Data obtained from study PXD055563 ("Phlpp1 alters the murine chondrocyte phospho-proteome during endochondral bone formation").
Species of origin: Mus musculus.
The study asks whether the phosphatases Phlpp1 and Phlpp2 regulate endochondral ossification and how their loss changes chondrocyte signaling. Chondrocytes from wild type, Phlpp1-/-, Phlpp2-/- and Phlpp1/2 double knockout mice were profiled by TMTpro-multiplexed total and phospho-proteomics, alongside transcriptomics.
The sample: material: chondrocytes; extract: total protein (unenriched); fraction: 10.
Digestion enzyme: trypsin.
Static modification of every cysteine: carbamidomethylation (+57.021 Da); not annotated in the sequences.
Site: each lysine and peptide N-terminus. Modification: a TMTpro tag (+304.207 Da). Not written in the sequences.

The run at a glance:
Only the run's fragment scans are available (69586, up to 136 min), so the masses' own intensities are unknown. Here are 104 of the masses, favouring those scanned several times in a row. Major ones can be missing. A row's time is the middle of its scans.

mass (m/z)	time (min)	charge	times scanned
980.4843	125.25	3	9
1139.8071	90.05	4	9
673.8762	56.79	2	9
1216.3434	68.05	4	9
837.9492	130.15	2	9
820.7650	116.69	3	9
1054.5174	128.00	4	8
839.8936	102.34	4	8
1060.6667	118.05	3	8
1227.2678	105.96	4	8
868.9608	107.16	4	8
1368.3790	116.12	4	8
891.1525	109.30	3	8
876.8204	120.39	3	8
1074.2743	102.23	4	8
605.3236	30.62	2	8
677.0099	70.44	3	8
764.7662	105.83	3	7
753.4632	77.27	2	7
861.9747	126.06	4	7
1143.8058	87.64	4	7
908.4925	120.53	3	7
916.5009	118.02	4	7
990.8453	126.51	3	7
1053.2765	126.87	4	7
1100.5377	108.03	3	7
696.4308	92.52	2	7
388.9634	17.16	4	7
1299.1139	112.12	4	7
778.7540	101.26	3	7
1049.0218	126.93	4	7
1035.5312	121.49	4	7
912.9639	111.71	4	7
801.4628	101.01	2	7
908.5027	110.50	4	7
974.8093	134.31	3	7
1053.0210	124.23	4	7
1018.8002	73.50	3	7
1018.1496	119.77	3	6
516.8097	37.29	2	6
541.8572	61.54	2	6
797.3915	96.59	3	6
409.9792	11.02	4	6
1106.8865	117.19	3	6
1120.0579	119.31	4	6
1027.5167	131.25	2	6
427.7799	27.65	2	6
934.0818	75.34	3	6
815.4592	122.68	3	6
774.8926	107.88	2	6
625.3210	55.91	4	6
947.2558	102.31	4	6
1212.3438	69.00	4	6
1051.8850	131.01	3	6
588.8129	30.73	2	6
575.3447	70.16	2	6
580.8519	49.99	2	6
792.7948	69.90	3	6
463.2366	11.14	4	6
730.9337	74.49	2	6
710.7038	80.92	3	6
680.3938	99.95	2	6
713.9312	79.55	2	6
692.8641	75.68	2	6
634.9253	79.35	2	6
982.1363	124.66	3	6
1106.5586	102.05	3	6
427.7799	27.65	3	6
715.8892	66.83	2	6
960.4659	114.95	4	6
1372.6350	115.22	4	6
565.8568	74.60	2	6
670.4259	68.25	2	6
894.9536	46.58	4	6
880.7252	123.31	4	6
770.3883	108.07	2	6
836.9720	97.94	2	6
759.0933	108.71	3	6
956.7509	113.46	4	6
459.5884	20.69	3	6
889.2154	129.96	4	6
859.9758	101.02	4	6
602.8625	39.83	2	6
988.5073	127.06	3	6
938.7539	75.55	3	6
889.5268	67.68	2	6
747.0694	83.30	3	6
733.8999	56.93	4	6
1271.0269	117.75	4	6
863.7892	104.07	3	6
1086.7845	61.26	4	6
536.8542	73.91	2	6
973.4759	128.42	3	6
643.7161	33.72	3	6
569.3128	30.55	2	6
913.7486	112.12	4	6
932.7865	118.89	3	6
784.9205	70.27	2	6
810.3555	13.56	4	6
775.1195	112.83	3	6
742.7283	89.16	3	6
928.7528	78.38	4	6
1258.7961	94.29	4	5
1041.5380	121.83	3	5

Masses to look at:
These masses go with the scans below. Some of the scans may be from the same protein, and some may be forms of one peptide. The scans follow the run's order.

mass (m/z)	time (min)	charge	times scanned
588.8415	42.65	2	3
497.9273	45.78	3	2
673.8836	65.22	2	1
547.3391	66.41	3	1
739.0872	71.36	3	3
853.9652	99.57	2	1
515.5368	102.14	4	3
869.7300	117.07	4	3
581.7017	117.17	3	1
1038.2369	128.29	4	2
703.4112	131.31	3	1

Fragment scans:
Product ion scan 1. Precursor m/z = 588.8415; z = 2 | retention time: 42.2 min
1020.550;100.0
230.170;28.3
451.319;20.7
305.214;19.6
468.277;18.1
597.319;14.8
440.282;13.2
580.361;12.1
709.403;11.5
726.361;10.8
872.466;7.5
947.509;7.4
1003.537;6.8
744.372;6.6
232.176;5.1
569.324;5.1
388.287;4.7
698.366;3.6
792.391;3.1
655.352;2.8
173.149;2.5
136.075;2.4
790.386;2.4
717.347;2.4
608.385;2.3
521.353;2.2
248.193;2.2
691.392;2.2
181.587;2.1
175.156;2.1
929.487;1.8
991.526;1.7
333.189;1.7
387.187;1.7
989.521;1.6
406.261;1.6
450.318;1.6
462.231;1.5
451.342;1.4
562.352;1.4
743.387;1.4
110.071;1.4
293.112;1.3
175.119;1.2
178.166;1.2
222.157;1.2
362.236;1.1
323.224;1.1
Fragment assignments: no assignments
Candidates, best first: unknown

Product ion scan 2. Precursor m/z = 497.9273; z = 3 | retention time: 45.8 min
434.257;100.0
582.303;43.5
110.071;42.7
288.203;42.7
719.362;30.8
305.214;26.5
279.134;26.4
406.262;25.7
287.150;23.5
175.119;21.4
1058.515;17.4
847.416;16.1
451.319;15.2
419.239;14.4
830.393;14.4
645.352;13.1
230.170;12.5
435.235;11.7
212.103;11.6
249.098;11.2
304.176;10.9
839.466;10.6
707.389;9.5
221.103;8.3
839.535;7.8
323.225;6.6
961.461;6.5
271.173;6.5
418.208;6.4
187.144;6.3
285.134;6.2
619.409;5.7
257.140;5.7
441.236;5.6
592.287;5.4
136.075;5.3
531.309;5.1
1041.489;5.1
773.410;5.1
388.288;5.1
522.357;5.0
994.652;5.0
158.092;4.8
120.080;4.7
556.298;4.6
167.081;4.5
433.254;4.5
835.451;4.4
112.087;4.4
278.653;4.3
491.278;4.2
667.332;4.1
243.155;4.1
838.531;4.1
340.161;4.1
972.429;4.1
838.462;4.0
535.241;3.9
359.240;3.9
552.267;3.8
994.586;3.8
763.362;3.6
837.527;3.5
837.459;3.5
Fragment assignments: 279.134 y2 +PY, 435.235 y3 +R, 582.303 y4 +F, 719.362 y5 +H, 847.416 y6 +Q, 961.461 y7 +N, 1058.515 y8 +P, 434.257 b1 +E, 531.309 b2 +P, 645.352 b3 +N, 773.410 b4 +Q, 418.208 y3-NH3, 830.393 y6-NH3, 1041.489 y8-NH3, 406.262 a1, 212.103 int(PN), 257.140 int(HF-CO), 285.134 int(HF), 304.176 int(FR), 340.161 int(PNQ), 441.236 int(HFR), 110.071 H immonium, 112.087 R-NH3 immonium, 120.080 F immonium, 136.075 Y immonium, 305.214 whole tag
Candidates, best first:
- EPNQHFRPY, probability 0.99
Source protein: Ectonucleotide pyrophosphatase/phosphodiesterase family member 1 (Enpp1, P06802)

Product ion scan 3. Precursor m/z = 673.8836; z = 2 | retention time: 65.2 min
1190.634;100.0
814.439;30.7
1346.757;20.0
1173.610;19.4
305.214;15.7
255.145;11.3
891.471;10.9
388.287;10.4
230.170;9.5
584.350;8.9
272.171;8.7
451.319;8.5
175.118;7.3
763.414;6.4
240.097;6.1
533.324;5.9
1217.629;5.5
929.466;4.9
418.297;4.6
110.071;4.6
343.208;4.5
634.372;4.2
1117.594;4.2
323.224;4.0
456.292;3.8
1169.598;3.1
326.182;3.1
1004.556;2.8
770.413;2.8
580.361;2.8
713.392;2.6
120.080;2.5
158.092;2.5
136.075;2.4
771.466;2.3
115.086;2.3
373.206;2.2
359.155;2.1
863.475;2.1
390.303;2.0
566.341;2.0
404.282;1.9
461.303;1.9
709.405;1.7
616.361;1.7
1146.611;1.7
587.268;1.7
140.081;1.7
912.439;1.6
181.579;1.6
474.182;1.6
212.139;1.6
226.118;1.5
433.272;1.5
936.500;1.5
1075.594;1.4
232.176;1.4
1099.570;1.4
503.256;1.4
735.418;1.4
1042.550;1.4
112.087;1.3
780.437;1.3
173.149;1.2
Fragment assignments: 175.118 y1 +R, 272.171 y2 +P, 343.208 y3 +A, 456.292 y4 +L, 584.350 y5 +Q, 713.392 y6 +E, 814.439 y7 +T, 929.466 y8 +D, 418.297 b1 +L, 533.324 b2 +D, 634.372 b3 +T, 763.414 b4 +E, 891.471 b5 +Q, 1004.556 b6 +L, 1075.594 b7 +A, 158.092 y1-NH3, 255.145 y2-NH3, 326.182 y3-NH3, 912.439 y8-NH3, 616.361 b3-H2O, 390.303 a1, 735.418 a4, 863.475 a5, 1346.757 p, 359.155 int(TEQ), 474.182 int(DTEQ), 112.087 R-NH3 immonium, 305.214 whole tag
Candidates, best first:
- LDTEQLAPR, probability 0.99
Source protein: Serine/threonine-protein kinase tousled-like 2 (Tlk2, O55047)

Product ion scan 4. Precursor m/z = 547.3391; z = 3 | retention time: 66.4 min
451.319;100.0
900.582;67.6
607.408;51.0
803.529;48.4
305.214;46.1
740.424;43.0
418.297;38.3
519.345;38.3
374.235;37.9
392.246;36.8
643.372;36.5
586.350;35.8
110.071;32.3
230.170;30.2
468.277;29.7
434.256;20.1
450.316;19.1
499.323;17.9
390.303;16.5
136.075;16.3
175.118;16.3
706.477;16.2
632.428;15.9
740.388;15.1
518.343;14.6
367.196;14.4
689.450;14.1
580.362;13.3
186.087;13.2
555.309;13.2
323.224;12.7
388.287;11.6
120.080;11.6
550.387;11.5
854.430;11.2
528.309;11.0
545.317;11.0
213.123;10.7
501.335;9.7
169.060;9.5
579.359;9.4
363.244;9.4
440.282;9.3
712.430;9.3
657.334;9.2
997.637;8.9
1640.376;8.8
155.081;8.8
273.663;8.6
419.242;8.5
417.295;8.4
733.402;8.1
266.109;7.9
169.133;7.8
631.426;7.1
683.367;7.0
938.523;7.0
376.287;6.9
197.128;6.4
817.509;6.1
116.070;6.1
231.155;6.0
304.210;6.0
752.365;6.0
Fragment assignments: 451.319 y1 +K, 550.387 y2 +V, 607.408 y3 +G, 304.210 y3++, 706.477 y4 +V, 803.529 y5 +P, 900.582 y6 +P, 997.637 y7 +P, 499.323 y7++, 392.246 b1 +S, 643.372 b4 +PGP, 740.424 b5 +P, 689.450 y4-NH3, 528.309 b3-H2O, 712.430 a5, 305.214 whole tag
Candidates, best first:
- SPGPPPPVGVK, probability 0.99
Source protein: Probable E3 ubiquitin-protein ligase IRF2BPL (Irf2bpl, Q8K3X4)

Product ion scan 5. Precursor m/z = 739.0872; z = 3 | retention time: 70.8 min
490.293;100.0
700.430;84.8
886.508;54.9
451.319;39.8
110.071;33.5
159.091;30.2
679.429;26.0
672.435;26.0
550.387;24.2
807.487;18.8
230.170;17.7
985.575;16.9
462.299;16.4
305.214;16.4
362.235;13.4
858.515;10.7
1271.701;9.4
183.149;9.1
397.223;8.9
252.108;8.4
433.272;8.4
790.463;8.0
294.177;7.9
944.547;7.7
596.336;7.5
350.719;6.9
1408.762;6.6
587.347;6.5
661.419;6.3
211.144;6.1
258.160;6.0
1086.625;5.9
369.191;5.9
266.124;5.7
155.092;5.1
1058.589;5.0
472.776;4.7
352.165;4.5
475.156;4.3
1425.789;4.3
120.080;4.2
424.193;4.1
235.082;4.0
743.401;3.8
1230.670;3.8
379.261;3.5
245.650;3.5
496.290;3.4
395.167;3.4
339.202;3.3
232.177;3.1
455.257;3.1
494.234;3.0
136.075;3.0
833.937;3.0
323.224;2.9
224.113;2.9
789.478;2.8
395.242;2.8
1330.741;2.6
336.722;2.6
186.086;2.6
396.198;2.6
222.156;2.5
Fragment assignments: 451.319 y1 +K, 550.387 y2 +V, 679.429 y3 +E, 807.487 y4 +Q, 944.547 y5 +H, 472.776 y5++, 1058.589 y6 +N, 1230.670 y8 +TA, 362.235 b1 +G, 490.293 b2 +Q, 587.347 b3 +P, 700.430 b4 +I, 886.508 b5 +W, 985.575 b6 +V, 1086.625 b7 +T, 1271.701 b9 +AN, 1408.762 b10 +H, 661.419 y3-H2O, 789.478 y4-H2O, 790.463 y4-NH3, 395.242 y4-H2O++, 462.299 a2, 672.435 a4, 858.515 a5, 183.149 int(PI-CO), 186.086 int(AN), 211.144 int(PI), 224.113 int(NH-CO), 252.108 int(NH), 266.124 int(HQ), 339.202 int(QPI), 395.167 int(HQE), 397.223 int(PIW), 424.193 int(TANH), 494.234 int(HQEV), 496.290 int(PIWV), 110.071 H immonium, 159.091 W immonium, 305.214 whole tag
Candidates, best first:
- GQPIWVTANHQEVK, probability 0.99
Source protein: Ectonucleotide pyrophosphatase/phosphodiesterase family member 1 (Enpp1, P06802)

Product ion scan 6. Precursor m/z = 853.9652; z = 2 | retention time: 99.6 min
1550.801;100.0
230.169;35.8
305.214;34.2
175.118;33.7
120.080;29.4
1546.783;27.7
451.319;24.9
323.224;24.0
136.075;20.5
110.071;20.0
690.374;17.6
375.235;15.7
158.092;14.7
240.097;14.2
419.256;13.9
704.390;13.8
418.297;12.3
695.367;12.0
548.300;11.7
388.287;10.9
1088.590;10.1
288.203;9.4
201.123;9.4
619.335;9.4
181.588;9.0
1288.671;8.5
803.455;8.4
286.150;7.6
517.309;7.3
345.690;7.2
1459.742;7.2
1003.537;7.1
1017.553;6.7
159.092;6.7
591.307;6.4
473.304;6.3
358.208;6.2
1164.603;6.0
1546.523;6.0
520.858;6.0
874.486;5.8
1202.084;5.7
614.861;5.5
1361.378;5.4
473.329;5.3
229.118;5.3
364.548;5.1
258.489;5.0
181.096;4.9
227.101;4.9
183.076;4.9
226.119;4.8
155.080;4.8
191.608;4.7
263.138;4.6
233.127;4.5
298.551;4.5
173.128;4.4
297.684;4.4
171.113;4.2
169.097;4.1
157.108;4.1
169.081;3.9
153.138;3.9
Fragment assignments: 175.118 y1 +R, 288.203 y2 +L, 375.235 y3 +S, 591.307 y5 +SE, 704.390 y6 +L, 1017.553 y9 +LAE, 1088.590 y10 +A, 1288.671 y12 +AE, 419.256 b1 +N, 619.335 b3 +AE, 690.374 b4 +A, 803.455 b5 +L, 874.486 b6 +A, 1003.537 b7 +E, 157.108 y1-H2O, 158.092 y1-NH3, 358.208 y3-NH3, 305.214 whole tag
Candidates, best first:
- NAEALAELSESLR, probability 0.99
Source protein: Probable E3 ubiquitin-protein ligase IRF2BPL (Irf2bpl, Q8K3X4)

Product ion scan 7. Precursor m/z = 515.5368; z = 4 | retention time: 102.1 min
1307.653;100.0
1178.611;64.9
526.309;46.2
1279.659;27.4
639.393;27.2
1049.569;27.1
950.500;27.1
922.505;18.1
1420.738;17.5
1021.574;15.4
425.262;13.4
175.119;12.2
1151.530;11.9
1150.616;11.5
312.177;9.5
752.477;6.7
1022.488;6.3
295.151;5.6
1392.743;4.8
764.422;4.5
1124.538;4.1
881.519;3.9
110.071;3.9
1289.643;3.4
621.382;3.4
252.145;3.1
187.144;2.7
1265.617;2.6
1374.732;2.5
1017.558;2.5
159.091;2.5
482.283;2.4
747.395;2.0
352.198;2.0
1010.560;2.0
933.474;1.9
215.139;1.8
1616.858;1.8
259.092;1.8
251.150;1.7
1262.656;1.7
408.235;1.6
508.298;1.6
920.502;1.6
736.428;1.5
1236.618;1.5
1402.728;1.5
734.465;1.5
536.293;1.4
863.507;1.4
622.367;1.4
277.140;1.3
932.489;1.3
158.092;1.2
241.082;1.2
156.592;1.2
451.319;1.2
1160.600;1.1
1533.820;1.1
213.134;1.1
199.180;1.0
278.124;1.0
Fragment assignments: 175.119 y1 +R, 312.177 y2 +H, 156.592 y2++, 425.262 y3 +L, 213.134 y3++, 526.309 y4 +T, 639.393 y5 +L, 752.477 y6 +L, 881.519 y7 +E, 1010.560 y8 +E, 764.422 b4, 950.500 b5 +W, 1049.569 b6 +V, 1178.611 b7 +E, 1307.653 b8 +E, 1420.738 b9 +L, 1533.820 b10 +L, 158.092 y1-NH3, 295.151 y2-NH3, 408.235 y3-NH3, 508.298 y4-H2O, 621.382 y5-H2O, 622.367 y5-NH3, 734.465 y6-H2O, 863.507 y7-H2O, 747.395 b4-NH3, 932.489 b5-H2O, 933.474 b5-NH3, 1160.600 b7-H2O, 1289.643 b8-H2O, 1402.728 b9-H2O, 1616.858 b11-H2O, 736.428 a4, 922.505 a5, 1021.574 a6, 1150.616 a7, 1279.659 a8, 1392.743 a9, 187.144 int(LT-CO), 215.139 int(LT), 241.082 int(EE-H2O), 251.150 int(LH), 259.092 int(EE), 352.198 int(TLH), 110.071 H immonium, 159.091 W immonium
Candidates, best first:
- RESSWVEELLTLHR, probability 0.99
Source protein: Ectonucleotide pyrophosphatase/phosphodiesterase family member 1 (Enpp1, P06802)

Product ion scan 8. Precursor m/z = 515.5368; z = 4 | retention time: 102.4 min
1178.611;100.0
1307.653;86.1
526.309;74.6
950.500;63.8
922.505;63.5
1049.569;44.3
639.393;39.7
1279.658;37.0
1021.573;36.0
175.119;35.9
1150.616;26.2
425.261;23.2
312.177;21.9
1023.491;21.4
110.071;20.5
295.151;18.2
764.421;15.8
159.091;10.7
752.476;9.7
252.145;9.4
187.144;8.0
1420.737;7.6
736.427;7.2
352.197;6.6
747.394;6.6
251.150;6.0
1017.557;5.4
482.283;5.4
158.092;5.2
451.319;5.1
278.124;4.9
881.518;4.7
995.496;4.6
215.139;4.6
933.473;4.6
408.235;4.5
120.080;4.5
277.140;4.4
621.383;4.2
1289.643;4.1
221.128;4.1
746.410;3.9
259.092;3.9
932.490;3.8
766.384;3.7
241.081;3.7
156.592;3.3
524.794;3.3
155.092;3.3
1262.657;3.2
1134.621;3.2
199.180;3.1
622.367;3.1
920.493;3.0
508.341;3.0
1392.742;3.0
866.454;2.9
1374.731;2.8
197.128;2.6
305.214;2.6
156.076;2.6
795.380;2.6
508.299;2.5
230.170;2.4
The same precursor as scan 7 and at about the same time. Shared peaks include scan 7's y1, y2, y2++, y3, y4, y5, y6 and y7.
Fragment assignments: 175.119 y1 +R, 312.177 y2 +H, 156.592 y2++, 425.261 y3 +L, 526.309 y4 +T, 639.393 y5 +L, 752.476 y6 +L, 881.518 y7 +E, 764.421 b4, 950.500 b5 +W, 1049.569 b6 +V, 1178.611 b7 +E, 1307.653 b8 +E, 1420.737 b9 +L, 158.092 y1-NH3, 295.151 y2-NH3, 408.235 y3-NH3, 508.299 y4-H2O, 621.383 y5-H2O, 622.367 y5-NH3, 746.410 b4-H2O, 747.394 b4-NH3, 932.490 b5-H2O, 933.473 b5-NH3, 1289.643 b8-H2O, 736.427 a4, 922.505 a5, 1021.573 a6, 1150.616 a7, 1279.658 a8, 1392.742 a9, 187.144 int(LT-CO), 197.128 int(LT-H2O), 215.139 int(LT), 241.081 int(EE-H2O), 251.150 int(LH), 259.092 int(EE), 352.197 int(TLH), 110.071 H immonium, 159.091 W immonium, 305.214 whole tag
Candidates, best first:
- RESSWVEELLTLHR, probability 0.99
Source protein: Ectonucleotide pyrophosphatase/phosphodiesterase family member 1 (Enpp1, P06802)

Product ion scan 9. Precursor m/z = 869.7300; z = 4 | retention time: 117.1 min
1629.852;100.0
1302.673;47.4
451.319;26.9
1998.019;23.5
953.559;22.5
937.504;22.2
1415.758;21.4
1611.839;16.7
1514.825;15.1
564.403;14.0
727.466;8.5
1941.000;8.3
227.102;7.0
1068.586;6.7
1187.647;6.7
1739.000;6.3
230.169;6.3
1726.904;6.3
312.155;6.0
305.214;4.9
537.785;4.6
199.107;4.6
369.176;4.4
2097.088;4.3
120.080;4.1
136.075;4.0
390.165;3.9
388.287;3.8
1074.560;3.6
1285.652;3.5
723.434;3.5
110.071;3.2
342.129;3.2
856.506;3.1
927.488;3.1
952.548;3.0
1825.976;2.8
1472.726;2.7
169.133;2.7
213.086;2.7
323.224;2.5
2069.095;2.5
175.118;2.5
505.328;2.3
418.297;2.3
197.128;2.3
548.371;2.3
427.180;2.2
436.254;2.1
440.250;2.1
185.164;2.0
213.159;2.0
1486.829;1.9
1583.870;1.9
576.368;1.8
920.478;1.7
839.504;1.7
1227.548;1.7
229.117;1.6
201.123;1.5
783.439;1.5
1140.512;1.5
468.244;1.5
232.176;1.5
Fragment assignments: 451.319 y1 +K, 564.403 y2 +L, 727.466 y3 +Y, 856.506 y4 +E, 953.559 y5 +P, 1068.586 y6 +D, 937.504 b5, 1074.560 b6 +H, 537.785 b6++, 1187.647 b7 +I, 1302.673 b8 +D, 1415.758 b9 +L, 1514.825 b10 +V, 1629.852 b11 +D, 1726.904 b12 +P, 1825.976 b13 +V, 1941.000 b14 +D, 1998.019 b15 +G, 2097.088 b16 +V, 920.478 b5-NH3, 1285.652 b8-NH3, 1611.839 b11-H2O, 1486.829 a10, 2069.095 a16, 169.133 int(PV-CO), 185.164 int(LV-CO), 197.128 int(PV), 199.107 int(PE-CO), 201.123 int(ID-CO), 213.086 int(DP), 213.159 int(LV), 227.102 int(PE), 229.117 int(ID), 312.155 int(VDP), 342.129 int(DPE), 369.176 int(PVDG), 390.165 int(PEY), 427.180 int(DPVD), 468.244 int(PVDGV), 110.071 H immonium, 120.080 F immonium, 136.075 Y immonium, 305.214 whole tag
Candidates, best first:
- RDFVDHIDLVDPVDGVVLVDPEYLK, probability 0.99
Source protein: Beta-arrestin-1 (Arrb1, Q8BWG8)

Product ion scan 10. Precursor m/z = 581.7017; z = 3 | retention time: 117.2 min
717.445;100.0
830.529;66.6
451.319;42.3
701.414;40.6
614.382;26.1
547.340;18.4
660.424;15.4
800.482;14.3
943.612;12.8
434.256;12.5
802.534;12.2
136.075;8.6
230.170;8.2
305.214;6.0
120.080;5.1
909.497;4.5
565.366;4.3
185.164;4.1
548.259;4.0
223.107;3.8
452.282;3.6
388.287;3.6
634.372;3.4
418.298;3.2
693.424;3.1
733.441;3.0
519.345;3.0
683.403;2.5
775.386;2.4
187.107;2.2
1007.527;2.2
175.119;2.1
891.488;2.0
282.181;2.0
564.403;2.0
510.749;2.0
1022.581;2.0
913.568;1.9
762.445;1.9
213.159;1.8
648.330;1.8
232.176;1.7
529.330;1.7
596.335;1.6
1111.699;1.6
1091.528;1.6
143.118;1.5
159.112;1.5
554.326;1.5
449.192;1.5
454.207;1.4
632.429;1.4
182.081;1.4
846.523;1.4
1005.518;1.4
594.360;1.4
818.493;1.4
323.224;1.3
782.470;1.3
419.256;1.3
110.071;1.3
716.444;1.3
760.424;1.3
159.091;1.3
Fragment assignments: 451.319 y1 +K, 614.382 y2 +Y, 701.414 y3 +S, 800.482 y4 +V, 913.568 y5 +I, 434.256 b1 +E, 547.340 b2 +I, 660.424 b3 +L, 717.445 b4 +G, 830.529 b5 +I, 943.612 b6 +I, 683.403 y3-H2O, 782.470 y4-H2O, 529.330 b2-H2O, 1111.699 b8-H2O, 519.345 a2, 632.429 a3, 802.534 a5, 159.112 int(VS-CO), 185.164 int(IV-CO), 187.107 int(VS), 213.159 int(IV), 136.075 Y immonium, 305.214 whole tag
Candidates, best first:
- EILGIIVSYK, probability 0.90
- ELLGILVSYK, probability 0.05
These differ only by I and L, which have the same mass.
Source protein: Beta-arrestin-1 (Arrb1, Q8BWG8) (or a close relative)

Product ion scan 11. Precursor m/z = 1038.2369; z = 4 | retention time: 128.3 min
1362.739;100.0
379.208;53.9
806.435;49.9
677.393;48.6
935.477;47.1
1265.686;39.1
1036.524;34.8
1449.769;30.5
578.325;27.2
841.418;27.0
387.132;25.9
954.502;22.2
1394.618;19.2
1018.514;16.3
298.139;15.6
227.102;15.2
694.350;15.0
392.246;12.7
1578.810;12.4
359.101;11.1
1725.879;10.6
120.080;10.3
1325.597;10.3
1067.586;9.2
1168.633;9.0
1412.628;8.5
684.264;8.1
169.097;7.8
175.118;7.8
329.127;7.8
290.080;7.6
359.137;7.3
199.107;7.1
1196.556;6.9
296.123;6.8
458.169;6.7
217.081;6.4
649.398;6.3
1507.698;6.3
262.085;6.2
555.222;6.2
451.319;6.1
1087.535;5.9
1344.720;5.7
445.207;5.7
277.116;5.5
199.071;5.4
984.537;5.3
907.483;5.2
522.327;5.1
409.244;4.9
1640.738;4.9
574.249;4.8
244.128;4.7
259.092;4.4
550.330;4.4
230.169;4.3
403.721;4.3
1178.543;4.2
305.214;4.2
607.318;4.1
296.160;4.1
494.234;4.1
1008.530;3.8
Fragment assignments: 175.118 y1 +R, 379.208 y3 +GF, 494.234 y4 +D, 607.318 y5 +L, 694.350 y6 +S, 841.418 y7 +F, 954.502 y8 +L, 1067.586 y9 +L, 1168.633 y10 +T, 1265.686 y11 +P, 1362.739 y12 +P, 1449.769 y13 +S, 1578.810 y14 +E, 1725.879 y15 +F, 392.246 b1 +S, 578.325 b2 +W, 677.393 b3 +V, 806.435 b4 +E, 935.477 b5 +E, 1036.524 b6 +T, 1196.556 b7 +C, 1325.597 b8 +E, 1412.628 b9 +S, 1640.738 b11 +ID, 1344.720 y12-H2O, 1018.514 b6-H2O, 1178.543 b7-H2O, 1394.618 b9-H2O, 1507.698 b10-H2O, 550.330 a2, 649.398 a3, 907.483 a5, 1008.530 a6, 169.097 int(PA), 199.071 int(ES-H2O), 199.107 int(TP), 217.081 int(ES), 227.102 int(PE), 259.092 int(EE), 262.085 int(TC), 277.116 int(EF), 290.080 int(CE), 296.160 int(PPT), 298.139 int(PAE), 329.127 int(CPA), 387.132 int(PEC), 409.244 int(PPTL), 445.207 int(PAEF), 458.169 int(ECPA), 522.327 int(PPTLL), 555.222 int(PECPA), 574.249 int(PAEFE), 684.264 int(PECPAE), 120.080 F immonium, 305.214 whole tag
Candidates, best first:
- SWVEETCESIDTPECPAEFESPPTLLFSLDGFR, probability 0.99
Source protein: Ectonucleotide pyrophosphatase/phosphodiesterase family member 1 (Enpp1, P06802)

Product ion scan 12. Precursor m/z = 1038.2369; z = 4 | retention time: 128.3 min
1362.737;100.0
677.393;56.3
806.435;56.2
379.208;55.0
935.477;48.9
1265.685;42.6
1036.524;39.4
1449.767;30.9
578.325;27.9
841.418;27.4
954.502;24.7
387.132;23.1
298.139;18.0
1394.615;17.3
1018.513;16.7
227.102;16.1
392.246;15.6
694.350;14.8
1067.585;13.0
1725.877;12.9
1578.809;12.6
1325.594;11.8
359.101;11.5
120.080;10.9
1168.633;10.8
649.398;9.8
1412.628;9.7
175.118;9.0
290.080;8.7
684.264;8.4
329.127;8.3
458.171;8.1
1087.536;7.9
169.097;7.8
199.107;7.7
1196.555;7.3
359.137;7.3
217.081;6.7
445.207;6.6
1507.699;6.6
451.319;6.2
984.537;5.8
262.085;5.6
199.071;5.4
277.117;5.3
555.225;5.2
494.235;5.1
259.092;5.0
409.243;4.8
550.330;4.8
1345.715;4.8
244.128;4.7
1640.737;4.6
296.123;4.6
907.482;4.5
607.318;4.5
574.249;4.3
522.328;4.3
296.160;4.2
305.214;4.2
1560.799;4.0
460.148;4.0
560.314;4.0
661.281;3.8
Same precursor as scan 11 and at about the same time. The peaks in common include scan 11's y8, y9, y10, y11, y12, y13, y14 and y15.
Fragment assignments: 175.118 y1 +R, 379.208 y3 +GF, 494.235 y4 +D, 607.318 y5 +L, 694.350 y6 +S, 841.418 y7 +F, 954.502 y8 +L, 1067.585 y9 +L, 1168.633 y10 +T, 1265.685 y11 +P, 1362.737 y12 +P, 1449.767 y13 +S, 1578.809 y14 +E, 1725.877 y15 +F, 392.246 b1 +S, 578.325 b2 +W, 677.393 b3 +V, 806.435 b4 +E, 935.477 b5 +E, 1036.524 b6 +T, 1196.555 b7 +C, 1325.594 b8 +E, 1412.628 b9 +S, 1640.737 b11 +ID, 1345.715 y12-NH3, 1560.799 y14-H2O, 560.314 b2-H2O, 1018.513 b6-H2O, 1394.615 b9-H2O, 1507.699 b10-H2O, 550.330 a2, 649.398 a3, 907.482 a5, 169.097 int(PA), 199.071 int(ES-H2O), 199.107 int(TP), 217.081 int(ES), 227.102 int(PE), 259.092 int(EE), 262.085 int(TC), 277.117 int(EF), 290.080 int(CE), 296.160 int(PPT), 298.139 int(PAE), 329.127 int(CPA), 387.132 int(PEC), 409.243 int(PPTL), 445.207 int(PAEF), 458.171 int(ECPA), 522.328 int(PPTLL), 555.225 int(PECPA), 574.249 int(PAEFE), 661.281 int(PAEFES), 684.264 int(PECPAE), 120.080 F immonium, 305.214 whole tag
Candidates, best first:
- SWVEETCESIDTPECPAEFESPPTLLFSLDGFR, probability 0.99
Source protein: Ectonucleotide pyrophosphatase/phosphodiesterase family member 1 (Enpp1, P06802)

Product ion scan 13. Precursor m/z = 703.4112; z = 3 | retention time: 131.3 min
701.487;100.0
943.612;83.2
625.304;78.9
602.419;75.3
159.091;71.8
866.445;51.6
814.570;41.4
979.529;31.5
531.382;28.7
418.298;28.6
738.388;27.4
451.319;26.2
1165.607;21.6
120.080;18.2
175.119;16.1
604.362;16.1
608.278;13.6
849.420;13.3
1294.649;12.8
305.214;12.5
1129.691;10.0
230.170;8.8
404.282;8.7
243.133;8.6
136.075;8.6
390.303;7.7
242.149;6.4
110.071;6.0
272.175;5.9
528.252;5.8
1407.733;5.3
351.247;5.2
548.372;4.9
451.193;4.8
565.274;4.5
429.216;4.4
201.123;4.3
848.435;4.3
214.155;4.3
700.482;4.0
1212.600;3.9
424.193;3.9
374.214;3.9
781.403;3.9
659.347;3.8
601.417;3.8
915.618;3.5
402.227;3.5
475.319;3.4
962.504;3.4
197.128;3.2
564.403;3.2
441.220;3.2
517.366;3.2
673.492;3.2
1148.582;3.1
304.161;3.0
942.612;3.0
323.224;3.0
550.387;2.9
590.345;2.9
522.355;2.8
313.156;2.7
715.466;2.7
Fragment assignments: 175.119 y1 +R, 304.161 y2 +E, 441.220 y3 +H, 528.252 y4 +S, 625.304 y5 +P, 313.156 y5++, 738.388 y6 +L, 866.445 y7 +Q, 979.529 y8 +L, 1165.607 y9 +W, 1294.649 y10 +E, 1407.733 y11 +L, 418.298 b1 +I, 531.382 b2 +L, 602.419 b3 +A, 701.487 b4 +V, 814.570 b5 +L, 943.612 b6 +E, 1129.691 b7 +W, 424.193 y3-NH3, 608.278 y5-NH3, 848.435 y7-H2O, 849.420 y7-NH3, 962.504 y8-NH3, 1148.582 y9-NH3, 390.303 a1, 673.492 a4, 915.618 a6, 214.155 int(LQ-CO), 242.149 int(LQ), 243.133 int(LE), 429.216 int(LEW), 451.193 int(PSHE), 110.071 H immonium, 159.091 W immonium, 305.214 whole tag
Candidates, best first:
- ILAVLEWLQLPSHER, probability 0.99
Source protein: Ectonucleotide pyrophosphatase/phosphodiesterase family member 1 (Enpp1, P06802)

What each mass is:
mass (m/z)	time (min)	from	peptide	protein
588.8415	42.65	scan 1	unassigned	-
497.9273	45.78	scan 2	EPNQHFRPY	Enpp1
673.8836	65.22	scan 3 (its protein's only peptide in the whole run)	LDTEQLAPR	Tlk2 (rests on one peptide)
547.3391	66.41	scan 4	SPGPPPPVGVK	Irf2bpl
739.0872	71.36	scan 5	GQPIWVTANHQEVK	Enpp1
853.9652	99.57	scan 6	NAEALAELSESLR	Irf2bpl
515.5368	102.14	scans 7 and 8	RESSWVEELLTLHR	Enpp1
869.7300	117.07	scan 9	RDFVDHIDLVDPVDGVVLVDPEYLK	Arrb1
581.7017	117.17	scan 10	EILGIIVSYK	Arrb1 (or a close relative)
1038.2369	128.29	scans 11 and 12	SWVEETCESIDTPECPAEFESPPTLLFSLDGFR	Enpp1
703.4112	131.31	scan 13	ILAVLEWLQLPSHER	Enpp1

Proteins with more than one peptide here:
- Scans 2, 5, 7, 8, 11, 12 and 13: 5 peptides of Ectonucleotide pyrophosphatase/phosphodiesterase family member 1 (Enpp1, P06802). These scans cover residues 171-203, 285-298, 332-346, 464-472 and 854-867 of its 906 residues.
- Scans 4 and 6: 2 peptides of Probable E3 ubiquitin-protein ligase IRF2BPL (Irf2bpl, Q8K3X4). These scans cover residues 69-79 and 329-341 of its 775 residues.
- Scans 9 and 10: 2 peptides of Beta-arrestin-1 (Arrb1, Q8BWG8). These scans cover residues 25-49 and 313-322 of its 418 residues. 1 of the peptides could also come from a close relative.